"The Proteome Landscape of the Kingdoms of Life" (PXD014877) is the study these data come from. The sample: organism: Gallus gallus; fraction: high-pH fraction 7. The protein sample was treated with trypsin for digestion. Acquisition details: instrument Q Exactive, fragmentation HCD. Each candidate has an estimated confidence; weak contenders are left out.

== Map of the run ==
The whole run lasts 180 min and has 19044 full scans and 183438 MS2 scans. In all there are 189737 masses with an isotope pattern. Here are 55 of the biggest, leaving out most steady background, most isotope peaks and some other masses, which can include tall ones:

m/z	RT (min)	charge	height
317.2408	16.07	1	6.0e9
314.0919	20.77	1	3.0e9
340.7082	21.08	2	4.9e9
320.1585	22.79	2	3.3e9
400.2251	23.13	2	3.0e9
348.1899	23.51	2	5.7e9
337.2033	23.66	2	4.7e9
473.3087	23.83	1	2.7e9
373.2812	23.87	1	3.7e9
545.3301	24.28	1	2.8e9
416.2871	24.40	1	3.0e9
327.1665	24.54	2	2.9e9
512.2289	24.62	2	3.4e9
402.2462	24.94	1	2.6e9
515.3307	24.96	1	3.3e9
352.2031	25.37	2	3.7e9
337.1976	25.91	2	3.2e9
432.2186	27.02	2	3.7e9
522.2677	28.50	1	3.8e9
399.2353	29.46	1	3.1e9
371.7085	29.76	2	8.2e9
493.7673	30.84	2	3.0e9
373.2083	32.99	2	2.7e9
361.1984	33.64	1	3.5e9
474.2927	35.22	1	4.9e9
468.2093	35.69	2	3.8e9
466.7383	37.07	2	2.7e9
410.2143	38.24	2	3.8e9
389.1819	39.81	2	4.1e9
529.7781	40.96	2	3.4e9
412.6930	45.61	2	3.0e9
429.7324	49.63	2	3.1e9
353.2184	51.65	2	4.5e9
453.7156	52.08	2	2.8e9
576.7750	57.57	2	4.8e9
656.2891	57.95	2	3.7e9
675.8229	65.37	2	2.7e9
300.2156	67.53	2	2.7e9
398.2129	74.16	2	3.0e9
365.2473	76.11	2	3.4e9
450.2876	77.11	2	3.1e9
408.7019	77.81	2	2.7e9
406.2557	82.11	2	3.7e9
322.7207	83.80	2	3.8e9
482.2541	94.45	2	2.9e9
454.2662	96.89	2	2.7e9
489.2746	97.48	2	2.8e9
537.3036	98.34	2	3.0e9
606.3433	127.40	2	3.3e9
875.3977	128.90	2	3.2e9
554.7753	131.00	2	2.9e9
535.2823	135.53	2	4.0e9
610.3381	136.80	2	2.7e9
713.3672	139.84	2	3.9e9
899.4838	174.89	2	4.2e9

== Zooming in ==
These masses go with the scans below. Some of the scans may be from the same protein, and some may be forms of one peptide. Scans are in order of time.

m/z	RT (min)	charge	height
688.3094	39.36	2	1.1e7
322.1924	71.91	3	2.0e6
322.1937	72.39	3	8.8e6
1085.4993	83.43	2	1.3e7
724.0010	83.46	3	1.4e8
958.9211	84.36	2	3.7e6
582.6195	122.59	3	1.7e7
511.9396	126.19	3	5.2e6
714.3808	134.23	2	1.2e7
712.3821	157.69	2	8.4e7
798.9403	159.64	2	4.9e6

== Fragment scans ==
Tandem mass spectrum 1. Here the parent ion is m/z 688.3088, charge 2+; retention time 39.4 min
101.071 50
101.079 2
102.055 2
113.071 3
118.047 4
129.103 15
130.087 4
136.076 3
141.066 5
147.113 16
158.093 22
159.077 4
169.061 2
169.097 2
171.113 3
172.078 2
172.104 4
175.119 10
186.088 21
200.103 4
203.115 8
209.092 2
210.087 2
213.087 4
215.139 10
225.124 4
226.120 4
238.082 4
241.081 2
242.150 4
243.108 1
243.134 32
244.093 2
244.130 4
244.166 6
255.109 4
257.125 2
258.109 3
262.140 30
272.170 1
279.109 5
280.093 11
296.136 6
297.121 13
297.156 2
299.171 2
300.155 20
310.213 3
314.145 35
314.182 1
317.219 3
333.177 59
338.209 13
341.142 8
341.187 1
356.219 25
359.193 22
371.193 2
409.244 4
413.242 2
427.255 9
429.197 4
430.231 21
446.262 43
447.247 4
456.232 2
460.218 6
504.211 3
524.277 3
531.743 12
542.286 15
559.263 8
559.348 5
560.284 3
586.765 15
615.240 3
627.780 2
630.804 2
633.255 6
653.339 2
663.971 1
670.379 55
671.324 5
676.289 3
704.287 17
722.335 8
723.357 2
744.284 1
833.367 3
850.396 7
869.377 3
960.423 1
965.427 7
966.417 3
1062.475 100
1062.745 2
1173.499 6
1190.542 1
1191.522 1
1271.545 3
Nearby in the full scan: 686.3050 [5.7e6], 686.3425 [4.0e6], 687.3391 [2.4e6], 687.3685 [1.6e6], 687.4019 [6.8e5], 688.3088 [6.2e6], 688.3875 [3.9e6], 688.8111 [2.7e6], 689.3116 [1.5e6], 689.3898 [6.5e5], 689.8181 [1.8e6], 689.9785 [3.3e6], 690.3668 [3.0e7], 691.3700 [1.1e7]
What each peak is: [(147.113, "y1"), (262.140, "y2"), (359.193, "y3"), (430.231, "y4"), (722.335, "y6"), (850.396, "y7"), (965.427, "y8"), (1062.475, "y9"), (531.743, "y9(2+)"), (1190.542, "y10"), (186.088, "b2"), (314.145, "b3"), (129.103, "y1-18"), (130.087, "y1-17"), (244.130, "y2-18"), (341.187, "y3-18"), (833.367, "y7-17"), (1173.499, "y10-17"), (586.765, "y10-18(2+)"), (169.061, "b2-17"), (296.136, "b3-18"), (297.121, "b3-17"), (158.093, "a2"), (297.156, "int. AQP"), (504.211, "int. PDQY"), (633.255, "int. PDQYE"), (704.287, "int. PDQYEA"), (101.071, "imm Q"), (102.055, "imm E"), (136.076, "imm Y")]
Putative peptide: NAQPDQYEAPDK, probability 0.99

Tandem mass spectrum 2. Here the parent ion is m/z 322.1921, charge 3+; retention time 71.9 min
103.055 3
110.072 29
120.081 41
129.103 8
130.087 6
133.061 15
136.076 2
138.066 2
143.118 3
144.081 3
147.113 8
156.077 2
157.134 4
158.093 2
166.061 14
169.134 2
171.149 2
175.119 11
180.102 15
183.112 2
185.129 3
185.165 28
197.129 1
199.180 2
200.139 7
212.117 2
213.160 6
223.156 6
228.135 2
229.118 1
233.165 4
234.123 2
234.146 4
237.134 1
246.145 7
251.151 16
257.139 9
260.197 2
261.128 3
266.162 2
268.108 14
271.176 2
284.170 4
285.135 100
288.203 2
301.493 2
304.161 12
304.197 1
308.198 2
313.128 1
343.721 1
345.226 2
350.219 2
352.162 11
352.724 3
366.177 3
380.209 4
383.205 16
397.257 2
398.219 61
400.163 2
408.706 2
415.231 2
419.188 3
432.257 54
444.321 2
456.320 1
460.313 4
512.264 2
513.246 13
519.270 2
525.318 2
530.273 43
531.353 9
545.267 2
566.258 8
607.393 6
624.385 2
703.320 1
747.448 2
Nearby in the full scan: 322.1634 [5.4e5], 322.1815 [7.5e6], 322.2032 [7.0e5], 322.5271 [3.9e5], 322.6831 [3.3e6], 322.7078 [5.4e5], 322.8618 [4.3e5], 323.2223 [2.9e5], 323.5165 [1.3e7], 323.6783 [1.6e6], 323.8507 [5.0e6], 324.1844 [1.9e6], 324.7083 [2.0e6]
What each peak is: [(147.113, "y1"), (284.170, "y2"), (397.257, "y3"), (607.393, "y5"), (304.197, "y5(2+)"), (352.724, "y6(2+)"), (261.128, "b2"), (129.103, "y1-18"), (130.087, "y1-17"), (266.162, "y2-18"), (197.129, "b2-64"), (110.072, "imm H")]
Putative peptide: LM(ox)PPLIHK, probability 0.50; or anything else, probability 0.50

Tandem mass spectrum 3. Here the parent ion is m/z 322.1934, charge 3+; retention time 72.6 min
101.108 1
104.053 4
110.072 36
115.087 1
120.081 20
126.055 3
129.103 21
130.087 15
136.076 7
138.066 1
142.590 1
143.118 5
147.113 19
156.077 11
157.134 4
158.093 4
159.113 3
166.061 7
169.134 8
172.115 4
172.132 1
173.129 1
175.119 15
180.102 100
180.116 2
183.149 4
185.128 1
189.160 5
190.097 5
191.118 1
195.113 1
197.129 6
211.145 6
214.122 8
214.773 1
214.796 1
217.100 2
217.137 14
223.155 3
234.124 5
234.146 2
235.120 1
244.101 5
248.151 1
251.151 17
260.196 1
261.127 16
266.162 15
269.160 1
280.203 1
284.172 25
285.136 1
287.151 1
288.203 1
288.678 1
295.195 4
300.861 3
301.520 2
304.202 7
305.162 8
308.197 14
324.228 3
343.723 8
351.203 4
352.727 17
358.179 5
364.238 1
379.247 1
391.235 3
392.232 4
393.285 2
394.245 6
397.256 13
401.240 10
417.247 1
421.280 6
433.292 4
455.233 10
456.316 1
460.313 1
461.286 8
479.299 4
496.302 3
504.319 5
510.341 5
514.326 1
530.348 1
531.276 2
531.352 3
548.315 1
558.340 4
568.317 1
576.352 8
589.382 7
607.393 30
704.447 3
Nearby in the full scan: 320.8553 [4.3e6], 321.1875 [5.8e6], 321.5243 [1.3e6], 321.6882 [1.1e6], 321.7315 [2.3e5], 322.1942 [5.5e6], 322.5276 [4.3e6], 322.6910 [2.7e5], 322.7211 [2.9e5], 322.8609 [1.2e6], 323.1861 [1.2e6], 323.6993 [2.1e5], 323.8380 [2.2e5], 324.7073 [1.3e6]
What each peak is: [(147.113, "y1"), (284.172, "y2"), (142.590, "y2(2+)"), (397.256, "y3"), (510.341, "y4"), (607.393, "y5"), (304.202, "y5(2+)"), (704.447, "y6"), (352.727, "y6(2+)"), (261.127, "b2"), (358.179, "b3"), (455.233, "b4"), (568.317, "b5"), (129.103, "y1-18"), (130.087, "y1-17"), (266.162, "y2-18"), (379.247, "y3-18"), (197.129, "b2-64"), (391.235, "b4-64"), (504.319, "b5-64"), (300.861, "precursor-64(3+)"), (308.197, "int. PPL"), (324.228, "int. PLI"), (421.280, "int. PPLI"), (461.286, "int. PLIH"), (558.340, "int. PPLIH"), (101.108, "imm K"), (104.053, "imm M"), (110.072, "imm H")]
Putative peptide: LM(ox)PPLIHK, probability 0.99

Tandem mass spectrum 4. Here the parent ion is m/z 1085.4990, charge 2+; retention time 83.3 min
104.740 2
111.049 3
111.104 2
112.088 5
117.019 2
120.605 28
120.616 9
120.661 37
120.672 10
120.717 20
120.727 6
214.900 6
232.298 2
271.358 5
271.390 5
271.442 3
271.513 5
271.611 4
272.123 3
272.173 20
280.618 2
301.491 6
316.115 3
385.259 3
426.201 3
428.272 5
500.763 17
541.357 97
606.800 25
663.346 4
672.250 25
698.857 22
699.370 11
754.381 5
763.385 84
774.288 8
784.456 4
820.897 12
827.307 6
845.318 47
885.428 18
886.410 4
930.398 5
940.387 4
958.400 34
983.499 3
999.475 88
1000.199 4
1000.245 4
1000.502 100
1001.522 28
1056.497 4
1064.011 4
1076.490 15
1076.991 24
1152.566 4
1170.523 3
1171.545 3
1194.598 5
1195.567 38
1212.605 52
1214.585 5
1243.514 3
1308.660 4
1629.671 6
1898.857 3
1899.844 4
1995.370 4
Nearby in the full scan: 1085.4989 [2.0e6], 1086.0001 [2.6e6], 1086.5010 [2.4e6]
What each peak is: [(272.173, "y2"), (428.272, "y3"), (541.357, "y4"), (784.456, "y6"), (1000.502, "y8"), (1212.605, "y10"), (606.800, "y10(2+)"), (663.346, "y11(2+)"), (698.857, "y12(2+)"), (763.385, "y13(2+)"), (820.897, "y14(2+)"), (885.428, "y15(2+)"), (999.475, "y17(2+)"), (272.123, "b3"), (774.288, "b7"), (845.318, "b8"), (958.400, "b9"), (1629.671, "b15"), (1898.857, "b17"), (983.499, "y8-17"), (1194.598, "y10-18"), (1195.567, "y10-17"), (1308.660, "y11-17"), (754.381, "y13-18(2+)"), (827.307, "b8-18"), (940.387, "b9-18"), (1076.490, "precursor-18(2+)"), (1076.991, "precursor-17(2+)"), (316.115, "int. DEA"), (672.250, "int. PDSEQD"), (112.088, "imm R-17"), (1899.844, "b17 isotope")]
Putative peptide: GDVEEDEAIPDSEQDIRPR, probability 0.99

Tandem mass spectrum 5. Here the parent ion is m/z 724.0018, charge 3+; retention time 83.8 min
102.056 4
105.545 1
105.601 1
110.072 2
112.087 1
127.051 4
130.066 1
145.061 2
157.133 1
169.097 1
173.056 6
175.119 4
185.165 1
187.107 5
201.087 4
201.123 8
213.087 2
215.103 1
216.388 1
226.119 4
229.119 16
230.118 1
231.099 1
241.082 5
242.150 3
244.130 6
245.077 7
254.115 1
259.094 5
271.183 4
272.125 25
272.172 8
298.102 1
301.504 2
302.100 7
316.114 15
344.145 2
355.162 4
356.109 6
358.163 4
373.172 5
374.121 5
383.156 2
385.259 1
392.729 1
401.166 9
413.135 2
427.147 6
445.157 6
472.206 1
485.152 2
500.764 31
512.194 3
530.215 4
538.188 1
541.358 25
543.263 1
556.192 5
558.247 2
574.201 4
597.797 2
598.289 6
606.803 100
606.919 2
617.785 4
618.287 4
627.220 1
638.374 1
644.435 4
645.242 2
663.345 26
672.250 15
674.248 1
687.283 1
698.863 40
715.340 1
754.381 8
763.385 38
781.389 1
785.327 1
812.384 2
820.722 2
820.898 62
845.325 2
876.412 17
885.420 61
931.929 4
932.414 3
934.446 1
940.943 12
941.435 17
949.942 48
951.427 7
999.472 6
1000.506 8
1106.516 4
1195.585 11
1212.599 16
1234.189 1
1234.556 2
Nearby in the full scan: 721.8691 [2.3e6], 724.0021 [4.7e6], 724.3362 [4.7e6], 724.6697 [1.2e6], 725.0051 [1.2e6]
Same neutral mass as scan 4, at another charge and at about the same time. Shared peaks include scan 4's y10, y10(2+), y11(2+), y12(2+), y13(2+), y14(2+), y15(2+) and y17(2+).
What each peak is: [(175.119, "y1"), (272.172, "y2"), (541.358, "y4"), (271.183, "y4(2+)"), (392.729, "y6(2+)"), (500.764, "y8(2+)"), (1212.599, "y10"), (606.803, "y10(2+)"), (663.345, "y11(2+)"), (698.863, "y12(2+)"), (763.385, "y13(2+)"), (820.898, "y14(2+)"), (885.420, "y15(2+)"), (949.942, "y16(2+)"), (999.472, "y17(2+)"), (173.056, "b2"), (272.125, "b3"), (401.166, "b4"), (530.215, "b5"), (645.242, "b6"), (845.325, "b8"), (638.374, "y5-18"), (597.797, "y10-18(2+)"), (598.289, "y10-17(2+)"), (754.381, "y13-18(2+)"), (812.384, "y14-17(2+)"), (876.412, "y15-18(2+)"), (940.943, "y16-18(2+)"), (941.435, "y16-17(2+)"), (254.115, "b3-18"), (383.156, "b4-18"), (145.061, "a2"), (244.130, "a3"), (373.172, "a4"), (187.107, "int. DV-28"), (201.087, "int. EA"), (201.123, "int. VE-28"), (213.087, "int. PD"), (215.103, "int. DV"), (229.119, "int. VE"), (231.099, "int. EE-28"), (241.082, "int. EE-18"), (245.077, "int. ED"), (259.094, "int. EE"), (298.102, "int. DEA-18"), (316.114, "int. DEA"), (344.145, "int. DVE"), (356.109, "int. EED-18"), (358.163, "int. VEE"), (374.121, "int. EED"), (445.157, "int. EDEA"), (672.250, "int. PDSEQD"), (102.056, "imm E"), (112.087, "imm R-17")]
Putative peptide: GDVEEDEAIPDSEQDIRPR, probability 0.99

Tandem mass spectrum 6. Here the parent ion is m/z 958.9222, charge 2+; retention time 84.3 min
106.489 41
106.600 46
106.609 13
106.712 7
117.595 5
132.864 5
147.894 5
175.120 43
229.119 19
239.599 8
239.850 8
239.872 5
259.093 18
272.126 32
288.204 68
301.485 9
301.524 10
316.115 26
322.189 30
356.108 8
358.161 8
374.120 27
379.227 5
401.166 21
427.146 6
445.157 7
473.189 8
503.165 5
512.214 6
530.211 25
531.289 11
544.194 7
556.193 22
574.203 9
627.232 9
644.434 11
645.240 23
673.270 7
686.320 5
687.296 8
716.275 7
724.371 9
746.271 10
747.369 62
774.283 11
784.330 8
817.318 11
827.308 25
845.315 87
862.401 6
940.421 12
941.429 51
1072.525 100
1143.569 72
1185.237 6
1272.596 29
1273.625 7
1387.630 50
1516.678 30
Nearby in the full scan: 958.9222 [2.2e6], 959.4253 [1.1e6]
Relative to scan 4, the neutral mass is about 253.15 Da lighter. Recurring here: scan 4's b3, b7 and b8. Moved by the same mass: scan 4's y3 to 175.120 (y1 here), y4 to 288.204 (y2 here), y6 to 531.289 (y4 here).
What each peak is: [(175.120, "y1"), (288.204, "y2"), (531.289, "y4"), (747.369, "y6"), (862.401, "y7"), (1072.525, "y9"), (1143.569, "y10"), (1272.596, "y11"), (1387.630, "y12"), (1516.678, "y13"), (272.126, "b3"), (401.166, "b4"), (530.211, "b5"), (645.240, "b6"), (774.283, "b7"), (845.315, "b8"), (941.429, "y8-18"), (627.232, "b6-18"), (827.308, "b8-18"), (817.318, "a8"), (229.119, "int. VE"), (259.093, "int. EE"), (316.115, "int. DEA"), (356.108, "int. EED-18"), (358.161, "int. VEE"), (374.120, "int. EED"), (445.157, "int. EDEA"), (473.189, "int. DVEE"), (503.165, "int. EEDE")]
Putative peptide: GDVEEDEAIPDSEQDIR, probability 0.99

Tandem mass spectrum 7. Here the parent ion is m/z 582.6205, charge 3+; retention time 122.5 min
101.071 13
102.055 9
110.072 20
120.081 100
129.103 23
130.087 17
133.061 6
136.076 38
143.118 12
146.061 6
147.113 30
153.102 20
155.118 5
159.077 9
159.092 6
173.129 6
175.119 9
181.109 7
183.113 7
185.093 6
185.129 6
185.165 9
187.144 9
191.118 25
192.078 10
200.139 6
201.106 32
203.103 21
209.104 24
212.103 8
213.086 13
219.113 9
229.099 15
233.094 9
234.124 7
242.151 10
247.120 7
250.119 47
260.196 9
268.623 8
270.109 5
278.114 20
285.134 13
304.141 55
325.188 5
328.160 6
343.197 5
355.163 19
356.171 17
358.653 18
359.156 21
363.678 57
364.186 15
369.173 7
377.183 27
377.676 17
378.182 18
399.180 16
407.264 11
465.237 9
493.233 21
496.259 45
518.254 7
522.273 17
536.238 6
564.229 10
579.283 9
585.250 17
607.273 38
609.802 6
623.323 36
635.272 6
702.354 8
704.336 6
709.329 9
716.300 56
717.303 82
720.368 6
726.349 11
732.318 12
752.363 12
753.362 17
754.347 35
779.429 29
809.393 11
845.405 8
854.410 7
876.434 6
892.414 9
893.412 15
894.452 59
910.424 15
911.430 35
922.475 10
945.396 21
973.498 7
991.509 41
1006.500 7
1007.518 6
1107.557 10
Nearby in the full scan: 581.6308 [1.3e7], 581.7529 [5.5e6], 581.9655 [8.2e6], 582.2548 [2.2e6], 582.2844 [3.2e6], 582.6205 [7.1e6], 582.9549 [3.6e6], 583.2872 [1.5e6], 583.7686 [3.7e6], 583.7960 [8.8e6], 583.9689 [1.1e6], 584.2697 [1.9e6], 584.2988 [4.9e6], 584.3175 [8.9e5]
What each peak is: [(147.113, "y1"), (260.196, "y2"), (407.264, "y3"), (779.429, "y7"), (894.452, "y8"), (991.509, "y9"), (496.259, "y9(2+)"), (209.104, "b2"), (356.171, "b3"), (493.233, "b4"), (247.120, "b4(2+)"), (607.273, "b5"), (304.141, "b5(2+)"), (754.347, "b6"), (377.676, "b6(2+)"), (129.103, "y1-18"), (130.087, "y1-17"), (876.434, "y8-18"), (973.498, "y9-18"), (181.109, "a2"), (465.237, "a4"), (579.283, "a5"), (726.349, "a6"), (270.109, "int. PN(deam)G"), (399.180, "int. FHN"), (536.238, "int. HFHN"), (585.250, "int. PN(deam)GVTD"), (110.072, "imm H"), (120.081, "imm F"), (378.182, "b6(2+) isotope")]
Putative peptide: AHFHNFPN(deam)GVTDFIK selected as M+1, probability 0.90

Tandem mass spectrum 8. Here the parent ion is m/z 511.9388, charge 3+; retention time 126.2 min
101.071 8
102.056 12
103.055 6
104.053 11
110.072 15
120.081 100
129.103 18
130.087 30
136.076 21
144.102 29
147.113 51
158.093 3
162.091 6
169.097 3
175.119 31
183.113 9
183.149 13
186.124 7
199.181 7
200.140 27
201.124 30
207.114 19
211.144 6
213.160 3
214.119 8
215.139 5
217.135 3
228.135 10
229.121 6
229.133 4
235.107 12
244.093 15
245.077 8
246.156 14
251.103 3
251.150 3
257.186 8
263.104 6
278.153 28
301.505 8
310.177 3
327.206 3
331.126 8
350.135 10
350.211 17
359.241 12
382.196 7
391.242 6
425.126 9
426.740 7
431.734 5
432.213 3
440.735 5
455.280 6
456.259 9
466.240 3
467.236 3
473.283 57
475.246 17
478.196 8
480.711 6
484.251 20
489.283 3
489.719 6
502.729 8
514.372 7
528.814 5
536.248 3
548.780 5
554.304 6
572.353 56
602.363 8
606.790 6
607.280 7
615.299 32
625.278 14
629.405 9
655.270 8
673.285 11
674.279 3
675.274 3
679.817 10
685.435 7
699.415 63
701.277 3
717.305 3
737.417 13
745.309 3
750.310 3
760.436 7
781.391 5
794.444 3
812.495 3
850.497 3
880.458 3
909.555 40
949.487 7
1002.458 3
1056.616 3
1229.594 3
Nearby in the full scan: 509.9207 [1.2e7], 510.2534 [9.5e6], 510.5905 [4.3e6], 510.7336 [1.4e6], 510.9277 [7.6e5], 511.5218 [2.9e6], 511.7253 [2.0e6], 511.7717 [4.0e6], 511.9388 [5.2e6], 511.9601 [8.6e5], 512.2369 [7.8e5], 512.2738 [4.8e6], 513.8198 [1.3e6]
What each peak is: [(175.119, "y1"), (489.283, "y3"), (602.363, "y4"), (699.415, "y5"), (350.211, "y5(2+)"), (812.495, "y6"), (909.555, "y7"), (455.280, "y7(2+)"), (1056.616, "y8"), (528.814, "y8(2+)"), (235.107, "b2"), (350.135, "b3"), (478.196, "b4"), (158.093, "y1-17"), (207.114, "a2"), (331.126, "int. SDQ"), (101.071, "imm Q"), (102.056, "imm E"), (120.081, "imm F")]
Putative peptide: FSDQFPLPLK(cam)ER, probability 0.70; or FSDQFPLPLKE(cam)R, probability 0.05; or anything else, probability 0.25
Localization is not certain.

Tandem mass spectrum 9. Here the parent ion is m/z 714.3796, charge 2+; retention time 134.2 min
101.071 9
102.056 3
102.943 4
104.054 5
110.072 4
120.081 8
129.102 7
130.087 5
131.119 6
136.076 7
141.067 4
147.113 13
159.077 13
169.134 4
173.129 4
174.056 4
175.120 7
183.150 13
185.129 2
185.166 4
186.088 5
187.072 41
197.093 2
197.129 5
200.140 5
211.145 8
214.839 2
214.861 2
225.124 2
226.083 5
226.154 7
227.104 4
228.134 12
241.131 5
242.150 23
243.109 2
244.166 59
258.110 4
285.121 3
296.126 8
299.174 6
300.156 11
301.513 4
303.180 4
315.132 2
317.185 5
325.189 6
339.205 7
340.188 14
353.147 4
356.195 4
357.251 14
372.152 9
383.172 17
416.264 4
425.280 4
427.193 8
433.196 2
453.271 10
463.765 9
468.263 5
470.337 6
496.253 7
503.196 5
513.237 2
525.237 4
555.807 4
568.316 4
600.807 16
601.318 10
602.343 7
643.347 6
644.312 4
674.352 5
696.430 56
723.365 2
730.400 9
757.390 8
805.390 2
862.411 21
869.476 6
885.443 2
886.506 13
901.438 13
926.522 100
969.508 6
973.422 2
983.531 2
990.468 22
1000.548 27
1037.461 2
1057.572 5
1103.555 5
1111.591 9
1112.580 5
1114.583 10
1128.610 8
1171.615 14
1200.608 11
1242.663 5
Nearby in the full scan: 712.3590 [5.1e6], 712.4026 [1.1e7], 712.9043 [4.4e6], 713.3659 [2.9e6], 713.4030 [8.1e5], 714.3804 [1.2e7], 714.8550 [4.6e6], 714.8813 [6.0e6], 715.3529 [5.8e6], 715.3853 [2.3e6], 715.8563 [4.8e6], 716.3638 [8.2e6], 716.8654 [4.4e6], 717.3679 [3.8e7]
What each peak is: [(147.113, "y1"), (244.166, "y2"), (357.251, "y3"), (470.337, "y4"), (696.430, "y6"), (886.506, "y7"), (1000.548, "y8"), (1128.610, "y9"), (187.072, "b2"), (300.156, "b3"), (129.102, "y1-18"), (130.087, "y1-17"), (226.154, "y2-18"), (869.476, "y7-17"), (983.531, "y8-17"), (555.807, "y9-18(2+)"), (525.237, "b5-17"), (159.077, "a2"), (340.188, "int. PEL"), (356.195, "int. LQN"), (453.271, "int. PELL"), (101.071, "imm Q"), (102.056, "imm E")]
Putative peptide: GELQNW(kyn)PELLPK, probability 0.90

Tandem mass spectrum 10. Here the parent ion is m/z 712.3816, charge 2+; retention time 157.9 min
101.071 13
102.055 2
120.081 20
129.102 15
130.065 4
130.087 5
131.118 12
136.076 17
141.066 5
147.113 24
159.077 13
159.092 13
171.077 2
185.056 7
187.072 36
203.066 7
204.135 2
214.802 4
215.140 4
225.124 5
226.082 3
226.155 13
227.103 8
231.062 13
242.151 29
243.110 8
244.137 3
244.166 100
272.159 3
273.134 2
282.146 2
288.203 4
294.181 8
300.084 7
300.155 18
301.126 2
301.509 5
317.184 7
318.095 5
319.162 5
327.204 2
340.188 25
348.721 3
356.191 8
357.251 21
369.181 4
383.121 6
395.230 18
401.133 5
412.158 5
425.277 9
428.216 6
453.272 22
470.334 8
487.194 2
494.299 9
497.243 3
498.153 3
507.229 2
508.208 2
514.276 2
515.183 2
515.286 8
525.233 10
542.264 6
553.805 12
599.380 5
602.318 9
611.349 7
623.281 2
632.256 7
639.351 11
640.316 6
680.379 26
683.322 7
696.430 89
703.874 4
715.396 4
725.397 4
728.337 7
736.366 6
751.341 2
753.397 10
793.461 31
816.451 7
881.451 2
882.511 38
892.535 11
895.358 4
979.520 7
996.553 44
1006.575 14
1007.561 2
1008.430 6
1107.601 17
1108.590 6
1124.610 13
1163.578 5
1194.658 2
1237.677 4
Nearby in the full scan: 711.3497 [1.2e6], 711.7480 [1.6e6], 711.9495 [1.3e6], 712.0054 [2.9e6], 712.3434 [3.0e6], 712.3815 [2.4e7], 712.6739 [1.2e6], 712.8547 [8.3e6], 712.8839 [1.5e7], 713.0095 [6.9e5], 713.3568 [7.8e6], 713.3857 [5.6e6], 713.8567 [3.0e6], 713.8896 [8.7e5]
Relative to scan 9, this peptide measures about 4.00 Da lighter. Recurring here: that scan's b2, b3, y1, y2, y3, y4 and y6. Moved by the same mass: scan 9's y7 to 882.511, y8 to 996.553, y9 to 1124.610.
What each peak is: [(147.113, "y1"), (244.166, "y2"), (357.251, "y3"), (470.334, "y4"), (599.380, "y5"), (696.430, "y6"), (348.721, "y6(2+)"), (882.511, "y7"), (996.553, "y8"), (1124.610, "y9"), (187.072, "b2"), (300.155, "b3"), (428.216, "b4"), (728.337, "b6"), (129.102, "y1-18"), (130.087, "y1-17"), (226.155, "y2-18"), (979.520, "y8-17"), (553.805, "y9-18(2+)"), (282.146, "b3-18"), (525.233, "b5-17"), (1163.578, "b10-17"), (159.077, "a2"), (272.159, "a3"), (703.874, "precursor-17(2+)"), (227.103, "int. PE"), (242.151, "int. LQ"), (243.110, "int. QN"), (340.188, "int. PEL"), (356.191, "int. LQN"), (453.272, "int. PELL"), (101.071, "imm Q"), (102.055, "imm E"), (159.092, "imm W")]
Putative peptide: GELQNWPELLPK, probability 0.99

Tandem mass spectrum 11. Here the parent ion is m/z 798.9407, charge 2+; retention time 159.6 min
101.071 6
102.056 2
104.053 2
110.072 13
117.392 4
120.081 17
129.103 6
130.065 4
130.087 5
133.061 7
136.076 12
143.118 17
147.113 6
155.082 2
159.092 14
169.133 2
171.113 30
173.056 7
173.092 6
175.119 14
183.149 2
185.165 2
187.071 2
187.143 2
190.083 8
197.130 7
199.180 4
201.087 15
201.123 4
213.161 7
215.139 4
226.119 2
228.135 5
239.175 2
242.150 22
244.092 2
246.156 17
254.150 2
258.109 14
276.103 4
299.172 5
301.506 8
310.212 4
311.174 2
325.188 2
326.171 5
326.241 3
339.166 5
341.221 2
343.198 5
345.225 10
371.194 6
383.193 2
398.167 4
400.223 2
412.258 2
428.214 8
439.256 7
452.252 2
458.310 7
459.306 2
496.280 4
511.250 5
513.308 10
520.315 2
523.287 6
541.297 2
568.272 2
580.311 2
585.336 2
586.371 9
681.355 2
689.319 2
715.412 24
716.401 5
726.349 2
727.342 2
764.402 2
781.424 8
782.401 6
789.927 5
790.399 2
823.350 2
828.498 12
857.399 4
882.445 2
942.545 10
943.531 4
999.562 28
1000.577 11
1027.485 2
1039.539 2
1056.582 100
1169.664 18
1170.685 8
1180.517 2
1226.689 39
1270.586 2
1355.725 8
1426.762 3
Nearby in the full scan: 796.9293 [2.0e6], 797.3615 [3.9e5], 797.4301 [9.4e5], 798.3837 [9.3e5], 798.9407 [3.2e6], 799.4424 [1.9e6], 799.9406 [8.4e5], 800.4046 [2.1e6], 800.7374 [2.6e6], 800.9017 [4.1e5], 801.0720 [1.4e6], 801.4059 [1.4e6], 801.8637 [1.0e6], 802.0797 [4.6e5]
What each peak is: [(175.119, "y1"), (246.156, "y2"), (345.225, "y3"), (458.310, "y4"), (586.371, "y5"), (715.412, "y6"), (828.498, "y7"), (942.545, "y8"), (999.562, "y9"), (1056.582, "y10"), (1169.664, "y11"), (585.336, "y11(2+)"), (1226.689, "y12"), (1355.725, "y13"), (1426.762, "y14"), (171.113, "b2"), (242.150, "b3"), (371.194, "b4"), (428.214, "b5"), (541.297, "b6"), (523.287, "b6-18"), (580.311, "b7-18"), (143.118, "a2"), (343.198, "a4"), (400.223, "a5"), (513.308, "a6"), (789.927, "precursor-18(2+)"), (173.092, "int. AE-28"), (185.165, "int. LV-28"), (187.071, "int. EG"), (201.087, "int. AE"), (213.161, "int. LV"), (228.135, "int. NI"), (258.109, "int. EQ"), (341.221, "int. QLV"), (412.258, "int. QLVA"), (101.071, "imm Q"), (102.056, "imm E")]
Putative peptide: GLAEGLGGNIEQLVAR, probability 0.99

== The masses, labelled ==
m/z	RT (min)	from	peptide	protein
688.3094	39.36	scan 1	NAQPDQYEAPDK	TNPO1
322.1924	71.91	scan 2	LM(ox)PPLIHK (only a guess)	TNPO1, if the peptide is right
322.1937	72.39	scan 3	LM(ox)PPLIHK	TNPO1
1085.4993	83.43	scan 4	GDVEEDEAIPDSEQDIRPR	TNPO1
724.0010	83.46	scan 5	GDVEEDEAIPDSEQDIRPR	TNPO1
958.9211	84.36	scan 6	GDVEEDEAIPDSEQDIR	TNPO1
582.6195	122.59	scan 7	AHFHNFPN(deam)GVTDFIK selected as M+1	TNPO1
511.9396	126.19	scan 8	FSDQFPLPLK(cam)ER (uncertain)	TNPO1, if the peptide is right
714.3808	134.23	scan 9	GELQNW(kyn)PELLPK	TNPO1
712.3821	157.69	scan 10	GELQNWPELLPK	TNPO1
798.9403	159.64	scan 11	GLAEGLGGNIEQLVAR	TNPO1

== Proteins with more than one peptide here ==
- Scans 1, 3, 4, 5, 6, 7, 9, 10 and 11: 7 peptides of Transportin-1 (TNPO1, A0A8V0YCW3). These scans cover residues 84-98, 127-138, 326-344, 571-578, 633-644 and 656-671 of its 896 residues. Scans 2 and 8 may belong here too.